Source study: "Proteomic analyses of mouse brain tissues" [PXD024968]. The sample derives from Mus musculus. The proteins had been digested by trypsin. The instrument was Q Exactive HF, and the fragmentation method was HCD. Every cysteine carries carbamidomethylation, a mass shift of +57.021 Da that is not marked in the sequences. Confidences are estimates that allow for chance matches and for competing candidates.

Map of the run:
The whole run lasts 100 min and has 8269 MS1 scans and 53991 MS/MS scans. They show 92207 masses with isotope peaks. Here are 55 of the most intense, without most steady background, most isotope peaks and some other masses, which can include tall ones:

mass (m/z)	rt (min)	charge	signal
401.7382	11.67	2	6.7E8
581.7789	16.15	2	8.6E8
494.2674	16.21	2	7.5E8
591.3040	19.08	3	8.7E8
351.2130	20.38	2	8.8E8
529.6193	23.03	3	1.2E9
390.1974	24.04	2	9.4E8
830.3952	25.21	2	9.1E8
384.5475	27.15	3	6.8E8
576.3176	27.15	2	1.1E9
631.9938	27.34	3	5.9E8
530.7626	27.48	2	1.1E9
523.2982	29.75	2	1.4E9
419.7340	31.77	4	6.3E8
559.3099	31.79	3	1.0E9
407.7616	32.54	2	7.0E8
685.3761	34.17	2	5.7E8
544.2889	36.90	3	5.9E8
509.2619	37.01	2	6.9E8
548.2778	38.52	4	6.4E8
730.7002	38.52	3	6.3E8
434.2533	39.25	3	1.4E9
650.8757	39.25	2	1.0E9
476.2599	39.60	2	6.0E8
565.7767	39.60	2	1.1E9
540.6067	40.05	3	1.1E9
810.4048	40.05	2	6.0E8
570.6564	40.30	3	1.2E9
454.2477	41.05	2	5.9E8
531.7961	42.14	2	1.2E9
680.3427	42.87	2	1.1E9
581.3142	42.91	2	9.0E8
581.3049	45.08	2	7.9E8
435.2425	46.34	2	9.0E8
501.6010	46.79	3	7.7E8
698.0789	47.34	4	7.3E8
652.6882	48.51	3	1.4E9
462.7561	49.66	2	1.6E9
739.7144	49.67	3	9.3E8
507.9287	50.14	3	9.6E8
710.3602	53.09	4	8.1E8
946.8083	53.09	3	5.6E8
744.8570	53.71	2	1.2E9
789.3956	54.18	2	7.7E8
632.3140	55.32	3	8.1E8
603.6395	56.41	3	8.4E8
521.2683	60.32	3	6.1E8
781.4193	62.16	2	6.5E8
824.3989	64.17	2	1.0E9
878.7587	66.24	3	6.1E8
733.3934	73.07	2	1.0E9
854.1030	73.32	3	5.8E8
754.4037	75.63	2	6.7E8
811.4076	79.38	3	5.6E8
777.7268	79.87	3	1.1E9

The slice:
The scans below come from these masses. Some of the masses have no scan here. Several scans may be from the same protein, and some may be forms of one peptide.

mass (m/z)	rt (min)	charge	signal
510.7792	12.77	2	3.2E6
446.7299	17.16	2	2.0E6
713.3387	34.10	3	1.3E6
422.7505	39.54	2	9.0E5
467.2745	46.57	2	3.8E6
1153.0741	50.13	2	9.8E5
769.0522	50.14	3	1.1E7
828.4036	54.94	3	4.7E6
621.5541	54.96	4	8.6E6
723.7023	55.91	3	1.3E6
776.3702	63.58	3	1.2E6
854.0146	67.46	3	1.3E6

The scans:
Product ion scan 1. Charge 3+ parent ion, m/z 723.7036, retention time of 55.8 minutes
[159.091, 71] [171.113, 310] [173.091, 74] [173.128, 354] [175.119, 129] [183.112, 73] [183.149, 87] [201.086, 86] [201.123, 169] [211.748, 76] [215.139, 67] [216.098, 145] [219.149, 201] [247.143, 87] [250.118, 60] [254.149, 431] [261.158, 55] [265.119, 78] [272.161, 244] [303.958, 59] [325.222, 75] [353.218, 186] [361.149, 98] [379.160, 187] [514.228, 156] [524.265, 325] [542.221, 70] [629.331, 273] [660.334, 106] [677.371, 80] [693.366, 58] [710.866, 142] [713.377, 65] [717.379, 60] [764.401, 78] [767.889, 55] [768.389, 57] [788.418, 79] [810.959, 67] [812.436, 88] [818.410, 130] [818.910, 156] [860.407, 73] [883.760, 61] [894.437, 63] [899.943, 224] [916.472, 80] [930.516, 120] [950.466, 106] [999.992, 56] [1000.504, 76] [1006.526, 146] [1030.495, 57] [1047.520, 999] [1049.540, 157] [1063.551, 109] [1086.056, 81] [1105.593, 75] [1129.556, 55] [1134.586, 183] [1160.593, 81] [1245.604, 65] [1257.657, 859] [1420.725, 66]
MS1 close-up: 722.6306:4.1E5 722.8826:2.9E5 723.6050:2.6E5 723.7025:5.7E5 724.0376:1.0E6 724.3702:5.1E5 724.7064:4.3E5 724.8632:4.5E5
Match: AVTVYTNYPLPGEAFNREK (99%)
Source protein: Glycogen debranching enzyme (Agl, F8VPN4)
Peaks accounted for: y5 (693.37), y6 +A (764.40), y8 +GE (950.47), y9 +P (1047.52), y9++ (524.27), y10 +L (1160.59), y11 +P (1257.66), y11++ (629.33), y12 +Y (1420.73), y12++ (710.87), y13++ +N (767.89), y14++ +T (818.41), y15++ +Y (899.94), y17++ +TV (999.99), y18++ +V (1049.54), b2 +AV (171.11), b3 +T (272.16), y9-NH3 (1030.50), b3-H2O (254.15), b4-H2O (353.22), b8-H2O (894.44), EA-CO internal (173.09), VT-CO internal (173.13), VT-H2O internal (183.11), EA internal (201.09), VT internal (201.12), TN internal (216.10), YT internal (265.12), YTN-H2O internal (361.15), YTN internal (379.16), YTNY internal (542.22), y13++ 13C (768.39), y14++ 13C (818.91)

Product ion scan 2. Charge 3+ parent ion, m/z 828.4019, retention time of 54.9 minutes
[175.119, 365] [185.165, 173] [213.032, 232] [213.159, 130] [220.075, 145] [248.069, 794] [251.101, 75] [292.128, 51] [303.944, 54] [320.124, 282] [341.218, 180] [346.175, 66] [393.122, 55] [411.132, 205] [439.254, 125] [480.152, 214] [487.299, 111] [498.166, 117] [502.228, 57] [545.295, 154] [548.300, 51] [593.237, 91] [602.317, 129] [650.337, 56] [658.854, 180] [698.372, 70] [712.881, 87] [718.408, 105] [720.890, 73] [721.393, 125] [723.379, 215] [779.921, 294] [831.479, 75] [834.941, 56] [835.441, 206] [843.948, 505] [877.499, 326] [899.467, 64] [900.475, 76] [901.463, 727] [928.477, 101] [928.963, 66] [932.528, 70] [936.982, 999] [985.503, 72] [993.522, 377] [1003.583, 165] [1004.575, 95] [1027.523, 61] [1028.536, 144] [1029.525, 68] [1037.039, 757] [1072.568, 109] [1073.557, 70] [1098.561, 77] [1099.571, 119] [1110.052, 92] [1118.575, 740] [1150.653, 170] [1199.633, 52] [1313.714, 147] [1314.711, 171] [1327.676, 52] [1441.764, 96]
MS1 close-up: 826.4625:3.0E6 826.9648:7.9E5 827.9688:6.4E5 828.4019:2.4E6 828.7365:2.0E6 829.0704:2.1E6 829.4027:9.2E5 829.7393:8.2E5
Match: SCYSLADQLELNPDFSRPSKR (99%)
Source protein: Glycogen debranching enzyme (Agl, F8VPN4)
Peaks accounted for: y1 +R (175.12), y4 +PSK (487.30), y7 +FSR (877.50), y7++ (439.25), y9++ +PD (545.30), y10++ +N (602.32), y11++ +L (658.85), y12++ +E (723.38), y13++ +L (779.92), y14++ +Q (843.95), y15++ +D (901.46), y16++ +A (936.98), y17++ +L (993.52), y18++ +S (1037.04), y19++ +Y (1118.58), b2 +SC (248.07), b3 +Y (411.13), b4 +S (498.17), y14-H2O++ (834.94), y14-NH3++ (835.44), y16-NH3++ (928.48), y19-NH3++ (1110.05), b3-H2O (393.12), b4-H2O (480.15), b5-H2O (593.24), a2 (220.08), YS internal (251.10)
Probable co-eluting peptide: VIQYFATIAVTGDKK [z=2] - b2 (213.16), b3 (341.22), y5 (548.30), y7 (718.41), y10 (1003.58), y11 (1150.65), y12 (1313.71), y13 (1441.76)

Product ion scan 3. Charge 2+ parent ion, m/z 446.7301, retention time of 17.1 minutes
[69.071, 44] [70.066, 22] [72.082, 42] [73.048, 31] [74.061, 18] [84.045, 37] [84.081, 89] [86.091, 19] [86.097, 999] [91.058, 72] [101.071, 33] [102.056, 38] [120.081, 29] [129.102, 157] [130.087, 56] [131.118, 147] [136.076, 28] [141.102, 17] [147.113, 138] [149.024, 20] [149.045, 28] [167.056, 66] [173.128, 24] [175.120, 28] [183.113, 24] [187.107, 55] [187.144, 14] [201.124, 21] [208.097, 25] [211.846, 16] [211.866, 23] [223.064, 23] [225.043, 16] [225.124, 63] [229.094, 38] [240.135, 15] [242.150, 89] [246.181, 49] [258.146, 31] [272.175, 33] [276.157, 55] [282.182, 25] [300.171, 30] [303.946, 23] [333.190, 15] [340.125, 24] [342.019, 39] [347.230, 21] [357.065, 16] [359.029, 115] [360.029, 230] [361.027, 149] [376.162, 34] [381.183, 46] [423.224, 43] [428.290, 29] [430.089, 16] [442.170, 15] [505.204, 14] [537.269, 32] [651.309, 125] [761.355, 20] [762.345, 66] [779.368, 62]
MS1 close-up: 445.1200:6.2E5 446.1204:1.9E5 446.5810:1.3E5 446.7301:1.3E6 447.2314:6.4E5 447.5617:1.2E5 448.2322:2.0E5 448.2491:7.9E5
Match: IQNNFEK (99%)
Source protein: Glycogen debranching enzyme (Agl, F8VPN4)
Peaks accounted for: y1 +K (147.11), y2 +E (276.16), y3 +F (423.22), y4 +N (537.27), y5 +N (651.31), y6 +Q (779.37), b2 +IQ (242.15), y1-H2O (129.10), y1-NH3 (130.09), y2-H2O (258.15), y6-H2O (761.36), y6-NH3 (762.35), y6-H2O++ (381.18), b2-NH3 (225.12), NN internal (229.09), NNF internal (376.16), NNFE internal (505.20), imm(E-H2O) (84.05), imm(K-NH3) (84.08), imm(L/I) (86.10), imm(Q) (101.07), imm(E) (102.06), imm(F) (120.08)

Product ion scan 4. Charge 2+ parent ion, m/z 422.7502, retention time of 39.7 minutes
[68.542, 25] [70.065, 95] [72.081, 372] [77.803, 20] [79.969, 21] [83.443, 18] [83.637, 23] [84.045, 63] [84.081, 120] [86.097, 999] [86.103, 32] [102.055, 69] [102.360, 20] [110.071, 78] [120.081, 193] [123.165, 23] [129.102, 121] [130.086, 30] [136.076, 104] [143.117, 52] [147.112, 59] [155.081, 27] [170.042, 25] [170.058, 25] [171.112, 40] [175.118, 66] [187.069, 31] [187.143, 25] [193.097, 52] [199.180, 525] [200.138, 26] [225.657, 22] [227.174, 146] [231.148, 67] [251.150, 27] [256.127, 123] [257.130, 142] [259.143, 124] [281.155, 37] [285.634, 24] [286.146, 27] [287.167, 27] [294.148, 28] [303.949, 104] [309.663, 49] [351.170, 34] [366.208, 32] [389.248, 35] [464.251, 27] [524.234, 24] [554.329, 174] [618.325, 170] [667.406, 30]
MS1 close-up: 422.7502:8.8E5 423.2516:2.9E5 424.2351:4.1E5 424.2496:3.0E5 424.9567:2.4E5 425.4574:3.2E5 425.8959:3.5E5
Match: LLGPLGM(ox)K (99%)
Source protein: Glycogen debranching enzyme (Agl, F8VPN4)
Peaks accounted for: y1 +K (147.11), y2 +M(ox) (294.15), y3 +G (351.17), y4 +L (464.25), y5++ +P (281.16), y6 +G (618.33), y6++ (309.66), y7++ +L (366.21), b2 +LL (227.17), y1-H2O (129.10), y1-NH3 (130.09), y3-CH4SO (287.17), y6-CH4SO (554.33), a2 (199.18), LG-CO internal (143.12), GP internal (155.08), LG internal (171.11), imm(P) (70.07), imm(K-NH3) (84.08), imm(L/I) (86.10)

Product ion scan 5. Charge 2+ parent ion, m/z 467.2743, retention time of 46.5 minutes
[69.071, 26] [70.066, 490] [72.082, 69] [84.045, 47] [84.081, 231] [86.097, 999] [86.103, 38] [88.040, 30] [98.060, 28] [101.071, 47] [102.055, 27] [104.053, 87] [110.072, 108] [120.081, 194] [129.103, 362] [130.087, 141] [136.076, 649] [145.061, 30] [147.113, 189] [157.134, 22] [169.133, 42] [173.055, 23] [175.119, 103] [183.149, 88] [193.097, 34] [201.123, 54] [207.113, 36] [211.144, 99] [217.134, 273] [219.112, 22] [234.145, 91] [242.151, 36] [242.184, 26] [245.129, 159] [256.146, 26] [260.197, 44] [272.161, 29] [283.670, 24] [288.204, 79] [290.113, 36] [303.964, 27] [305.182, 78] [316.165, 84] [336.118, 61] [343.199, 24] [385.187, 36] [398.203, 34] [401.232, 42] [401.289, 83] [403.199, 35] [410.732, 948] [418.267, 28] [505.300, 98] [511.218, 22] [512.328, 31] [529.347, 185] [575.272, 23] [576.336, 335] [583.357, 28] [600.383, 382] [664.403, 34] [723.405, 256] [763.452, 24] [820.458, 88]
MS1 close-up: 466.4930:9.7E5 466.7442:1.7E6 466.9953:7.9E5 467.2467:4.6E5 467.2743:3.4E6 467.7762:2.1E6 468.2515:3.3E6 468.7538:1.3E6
Match: IPFASIASK (99%)
Source protein: Glycogen debranching enzyme (Agl, F8VPN4)
Peaks accounted for: y1 +K (147.11), y2 +S (234.15), y3 +A (305.18), y4 +I (418.27), y5 +S (505.30), y6 +A (576.34), y7 +F (723.41), y8 +P (820.46), y8++ (410.73), b2 +IP (211.14), y1-H2O (129.10), y1-NH3 (130.09), y4-NH3++ (201.12), a2 (183.15), PF-CO internal (217.13), FA internal (219.11), PF internal (245.13), ASI internal (272.16), PFA internal (316.17), ASIA internal (343.20), PFAS internal (403.20), imm(P) (70.07), imm(K-NH3) (84.08), imm(L/I) (86.10), imm(F) (120.08)
Probable co-eluting peptide: DGYAQILR [z=2] - b2 (173.06), y1 (175.12), y2 (288.20), b3 (336.12), y3 (401.29), y4 (529.35), y5 (600.38), y6 (763.45)

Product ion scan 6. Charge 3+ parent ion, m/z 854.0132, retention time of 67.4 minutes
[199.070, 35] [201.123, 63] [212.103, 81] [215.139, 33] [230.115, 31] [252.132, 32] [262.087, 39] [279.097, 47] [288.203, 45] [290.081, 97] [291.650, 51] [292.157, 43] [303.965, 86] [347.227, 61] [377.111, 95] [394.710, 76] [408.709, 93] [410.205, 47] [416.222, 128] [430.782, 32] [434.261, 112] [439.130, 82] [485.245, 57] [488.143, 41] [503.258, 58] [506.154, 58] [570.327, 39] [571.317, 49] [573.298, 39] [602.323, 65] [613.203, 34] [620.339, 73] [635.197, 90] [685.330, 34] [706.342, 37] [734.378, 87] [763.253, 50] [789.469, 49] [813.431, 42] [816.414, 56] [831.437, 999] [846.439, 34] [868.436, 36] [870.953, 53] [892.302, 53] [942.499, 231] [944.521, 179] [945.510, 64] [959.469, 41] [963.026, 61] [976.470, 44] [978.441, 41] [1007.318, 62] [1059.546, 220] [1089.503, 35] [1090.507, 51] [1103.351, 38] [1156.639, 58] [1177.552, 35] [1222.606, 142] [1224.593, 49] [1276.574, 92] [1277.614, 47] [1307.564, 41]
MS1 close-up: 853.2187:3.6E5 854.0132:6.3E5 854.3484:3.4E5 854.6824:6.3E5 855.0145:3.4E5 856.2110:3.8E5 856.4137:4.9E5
Match: CESEEQEDGGGCYDIPNWSSLK (99%)
Source protein: Glycogen debranching enzyme (Agl, F8VPN4)
Peaks accounted for: y3 +SLK (347.23), y4 +S (434.26), y5 +W (620.34), y6 +N (734.38), y7 +P (831.44), y7++ (416.22), y8 +I (944.52), y9 +D (1059.55), y10 +Y (1222.61), b2 +CE (290.08), b3 +S (377.11), b4 +E (506.15), b5 +E (635.20), b6 +Q (763.25), b7 +E (892.30), b8 +D (1007.32), y5-H2O (602.32), y7-H2O (813.43), b4-H2O (488.14), b10-H2O (1103.35), a2 (262.09), SL internal (201.12), PN internal (212.10), YD internal (279.10), CYD internal (439.13), PNWSSL internal (685.33)

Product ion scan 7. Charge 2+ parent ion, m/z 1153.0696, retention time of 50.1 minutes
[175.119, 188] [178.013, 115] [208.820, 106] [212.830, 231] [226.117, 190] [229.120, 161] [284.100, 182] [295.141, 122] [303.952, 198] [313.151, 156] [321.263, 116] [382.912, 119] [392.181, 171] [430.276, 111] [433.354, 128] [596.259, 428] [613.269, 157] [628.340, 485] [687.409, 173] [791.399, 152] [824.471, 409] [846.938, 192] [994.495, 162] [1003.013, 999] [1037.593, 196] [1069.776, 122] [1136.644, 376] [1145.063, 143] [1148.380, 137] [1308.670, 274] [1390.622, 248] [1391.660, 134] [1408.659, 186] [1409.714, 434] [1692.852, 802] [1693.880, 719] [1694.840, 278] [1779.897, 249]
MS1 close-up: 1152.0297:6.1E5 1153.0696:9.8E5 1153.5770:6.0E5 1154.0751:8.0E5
Match: WNPGASPADTGDVNVHSGIIAAR (90%)
Source protein: Glycogen debranching enzyme (Agl, F8VPN4)
Peaks accounted for: y1 +R (175.12), y4 +IAA (430.28), y7 +SGI (687.41), y8 +H (824.47), y10 +NV (1037.59), y11 +V (1136.64), y17 (1692.85), y17++ (846.94), y18 +S (1779.90), y21++ +PGA (1003.01), b6 (613.27), y21-NH3++ (994.50), b2-NH3 (284.10), PGA internal (226.12), PGAS internal (313.15)

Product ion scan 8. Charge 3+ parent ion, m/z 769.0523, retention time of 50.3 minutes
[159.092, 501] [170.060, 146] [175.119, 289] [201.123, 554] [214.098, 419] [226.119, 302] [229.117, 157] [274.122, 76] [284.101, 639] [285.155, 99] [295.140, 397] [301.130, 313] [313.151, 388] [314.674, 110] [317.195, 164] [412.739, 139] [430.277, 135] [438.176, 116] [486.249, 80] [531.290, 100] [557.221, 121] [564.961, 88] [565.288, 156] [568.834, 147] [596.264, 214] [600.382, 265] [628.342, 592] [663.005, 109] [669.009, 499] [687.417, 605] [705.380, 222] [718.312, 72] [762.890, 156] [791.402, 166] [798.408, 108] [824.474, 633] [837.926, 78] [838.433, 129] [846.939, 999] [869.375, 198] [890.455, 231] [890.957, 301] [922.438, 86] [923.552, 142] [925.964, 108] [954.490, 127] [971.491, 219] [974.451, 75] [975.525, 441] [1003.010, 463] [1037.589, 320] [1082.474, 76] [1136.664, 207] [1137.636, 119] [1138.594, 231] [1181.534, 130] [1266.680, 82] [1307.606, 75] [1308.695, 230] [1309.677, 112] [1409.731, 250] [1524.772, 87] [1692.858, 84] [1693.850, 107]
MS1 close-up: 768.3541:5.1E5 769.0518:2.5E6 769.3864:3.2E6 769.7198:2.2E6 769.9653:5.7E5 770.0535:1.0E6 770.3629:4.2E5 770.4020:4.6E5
The same neutral mass as scan 7, in a different charge state and at about the same time. Recurring here: scan 7's y4, y7, y8, y10, y11, y17, y17++ and y21++.
Match: WNPGASPADTGDVNVHSGIIAAR (99%)
Source protein: Glycogen debranching enzyme (Agl, F8VPN4)
Peaks accounted for: y1 +R (175.12), y3 +AA (317.20), y4 +I (430.28), y6 +GI (600.38), y7 +S (687.42), y8 +H (824.47), y8++ (412.74), y9 +V (923.55), y10 +N (1037.59), y11 +V (1136.66), y11++ (568.83), y13 +GD (1308.70), y14 +T (1409.73), y14++ (705.38), y15 +D (1524.77), y15++ (762.89), y16++ +A (798.41), y17 +P (1692.86), y17++ (846.94), y18++ +S (890.46), y19++ +A (925.96), y20++ +G (954.49), y21++ +P (1003.01), y21+++ (669.01), b2 +WN (301.13), y17-H2O++ (837.93), y17-NH3++ (838.43), b2-NH3 (284.10), b4-NH3 (438.18), PGA internal (226.12), PGAS internal (313.15), PADTGD internal (557.22), imm(W) (159.09), y18++ 13C (890.96), y17 13C (1693.85)

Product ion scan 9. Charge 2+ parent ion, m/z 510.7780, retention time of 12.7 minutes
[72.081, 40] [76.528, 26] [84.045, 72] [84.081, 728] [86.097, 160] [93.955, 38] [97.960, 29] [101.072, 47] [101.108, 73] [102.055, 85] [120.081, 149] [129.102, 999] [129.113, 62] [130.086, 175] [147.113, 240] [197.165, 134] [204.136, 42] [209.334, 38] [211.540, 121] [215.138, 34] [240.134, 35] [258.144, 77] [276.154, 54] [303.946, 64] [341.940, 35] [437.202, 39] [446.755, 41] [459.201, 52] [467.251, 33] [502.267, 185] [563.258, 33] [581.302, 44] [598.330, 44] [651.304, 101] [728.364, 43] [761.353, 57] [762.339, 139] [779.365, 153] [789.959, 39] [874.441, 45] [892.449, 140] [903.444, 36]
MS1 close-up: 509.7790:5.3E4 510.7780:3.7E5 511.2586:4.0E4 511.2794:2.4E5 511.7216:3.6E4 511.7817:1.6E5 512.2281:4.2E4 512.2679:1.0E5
Relative to scan 3, this peptide measures about 128.10 Da heavier. The peaks in common include scan 3's y1, y2, y5 and y6.
Match: KIQNNFEK (99%)
Source protein: Glycogen debranching enzyme (Agl, F8VPN4)
Peaks accounted for: y1 +K (147.11), y2 +E (276.15), y5 +NNF (651.30), y6 +Q (779.37), y7 +I (892.45), b5 (598.33), b7 +FE (874.44), y1-H2O (129.10), y1-NH3 (130.09), y2-H2O (258.14), y6-H2O (761.35), y6-NH3 (762.34), b5-NH3 (581.30), b6-NH3 (728.36), a1 (101.11), p-NH3++ (502.27), imm(E-H2O) (84.05), imm(K-NH3) (84.08), imm(L/I) (86.10), imm(Q) (101.07), imm(E) (102.06), imm(F) (120.08)

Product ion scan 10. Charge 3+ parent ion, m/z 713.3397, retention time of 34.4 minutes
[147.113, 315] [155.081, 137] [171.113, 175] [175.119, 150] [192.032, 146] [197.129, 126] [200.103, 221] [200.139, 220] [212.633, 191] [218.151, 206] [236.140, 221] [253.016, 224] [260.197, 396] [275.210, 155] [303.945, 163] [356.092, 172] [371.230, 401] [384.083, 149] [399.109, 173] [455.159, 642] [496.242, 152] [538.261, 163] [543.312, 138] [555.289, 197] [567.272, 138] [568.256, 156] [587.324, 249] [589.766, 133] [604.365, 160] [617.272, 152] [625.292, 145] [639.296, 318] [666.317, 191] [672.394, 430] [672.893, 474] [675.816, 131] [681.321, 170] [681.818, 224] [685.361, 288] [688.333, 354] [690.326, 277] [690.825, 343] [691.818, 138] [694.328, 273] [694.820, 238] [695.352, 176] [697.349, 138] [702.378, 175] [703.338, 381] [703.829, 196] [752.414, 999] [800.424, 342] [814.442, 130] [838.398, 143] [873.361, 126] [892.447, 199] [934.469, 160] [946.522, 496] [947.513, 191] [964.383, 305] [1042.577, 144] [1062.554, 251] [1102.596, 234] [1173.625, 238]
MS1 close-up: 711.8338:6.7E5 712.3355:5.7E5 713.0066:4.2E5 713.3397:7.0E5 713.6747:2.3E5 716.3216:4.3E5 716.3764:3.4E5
Match: YGNKPEDCPYLWAHMKK selected as M+1 (70%)
Source protein: Glycogen debranching enzyme (Agl, F8VPN4), if the peptide is right
Peaks accounted for: y1 +K (147.11), y2 +K (275.21), y4 +HM (543.31), y6 +WA (800.42), y9 +PYL (1173.63), b8 (964.38)

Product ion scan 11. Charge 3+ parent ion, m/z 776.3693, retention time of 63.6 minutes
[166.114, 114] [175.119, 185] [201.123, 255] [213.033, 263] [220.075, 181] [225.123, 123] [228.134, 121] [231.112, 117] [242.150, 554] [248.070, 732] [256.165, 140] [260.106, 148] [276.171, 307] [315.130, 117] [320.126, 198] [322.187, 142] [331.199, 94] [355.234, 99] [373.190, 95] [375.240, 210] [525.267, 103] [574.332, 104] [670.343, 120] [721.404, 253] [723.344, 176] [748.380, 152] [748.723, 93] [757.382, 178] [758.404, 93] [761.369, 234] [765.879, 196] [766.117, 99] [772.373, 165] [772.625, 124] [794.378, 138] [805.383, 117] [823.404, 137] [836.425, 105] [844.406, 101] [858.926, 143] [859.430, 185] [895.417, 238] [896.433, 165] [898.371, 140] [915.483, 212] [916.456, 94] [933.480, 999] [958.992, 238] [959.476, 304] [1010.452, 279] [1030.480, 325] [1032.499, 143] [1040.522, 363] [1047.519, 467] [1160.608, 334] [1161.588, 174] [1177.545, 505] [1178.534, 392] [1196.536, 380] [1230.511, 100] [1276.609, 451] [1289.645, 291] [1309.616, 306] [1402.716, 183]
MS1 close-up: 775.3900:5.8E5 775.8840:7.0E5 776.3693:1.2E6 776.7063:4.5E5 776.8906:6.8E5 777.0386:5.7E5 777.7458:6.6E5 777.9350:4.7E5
Relative to scan 2, this peptide measures about 156.10 Da lighter. Shared peaks include that scan's b2. Shifted by that mass, divided by the ion's charge: scan 2's y4 to 331.20 (y3 here), y7 to 721.40 (y6 here), y15++ to 823.40 (y14++ here), y16++ to 858.93 (y15++ here), y17++ to 915.48 (y16++ here).
Match: SCYSLADQLELNPDFSRPSK (99%)
Source protein: Glycogen debranching enzyme (Agl, F8VPN4)
Peaks accounted for: y3 +PSK (331.20), y5 +SR (574.33), y6 +F (721.40), y7 +D (836.43), y8 +P (933.48), y9 +N (1047.52), y10 +L (1160.61), y11 +E (1289.65), y12 +L (1402.72), y14++ +DQ (823.40), y15++ +A (858.93), y16++ +L (915.48), y17++ +S (958.99), y18++ +Y (1040.52), b2 +SC (248.07), y8-NH3 (916.46), y9-NH3 (1030.48), y13-NH3++ (757.38), a2 (220.08), ADQ internal (315.13), y15++ 13C (859.43)
Probable co-eluting peptide: FKVFADYEEYIK [z=2] - b2 (276.17), b3 (375.24), y6 (844.41), y9 (1177.55), y10 (1276.61)

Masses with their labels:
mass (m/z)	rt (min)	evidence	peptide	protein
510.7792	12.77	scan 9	KIQNNFEK	Agl
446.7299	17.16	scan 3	IQNNFEK	Agl
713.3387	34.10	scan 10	YGNKPEDCPYLWAHMKK selected as M+1 (uncertain)	Agl, if the peptide is right
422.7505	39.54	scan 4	LLGPLGM(ox)K	Agl
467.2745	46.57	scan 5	IPFASIASK	Agl
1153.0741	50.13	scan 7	WNPGASPADTGDVNVHSGIIAAR	Agl
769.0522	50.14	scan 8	WNPGASPADTGDVNVHSGIIAAR	Agl
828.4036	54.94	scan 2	SCYSLADQLELNPDFSRPSKR	Agl
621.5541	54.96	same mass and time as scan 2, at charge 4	SCYSLADQLELNPDFSRPSKR	Agl
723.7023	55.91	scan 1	AVTVYTNYPLPGEAFNREK	Agl
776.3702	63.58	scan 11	SCYSLADQLELNPDFSRPSK	Agl
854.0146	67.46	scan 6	CESEEQEDGGGCYDIPNWSSLK	Agl

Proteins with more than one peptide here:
- Scans 1, 2, 3, 4, 5, 6, 7, 8, 9 and 11: 9 peptides of Glycogen debranching enzyme (Agl, F8VPN4). These scans cover residues 43-61, 171-191, 680-702, 890-898, 911-932, 1330-1337 and 1408-1415 of its 1532 residues. Scan 10 may belong here too.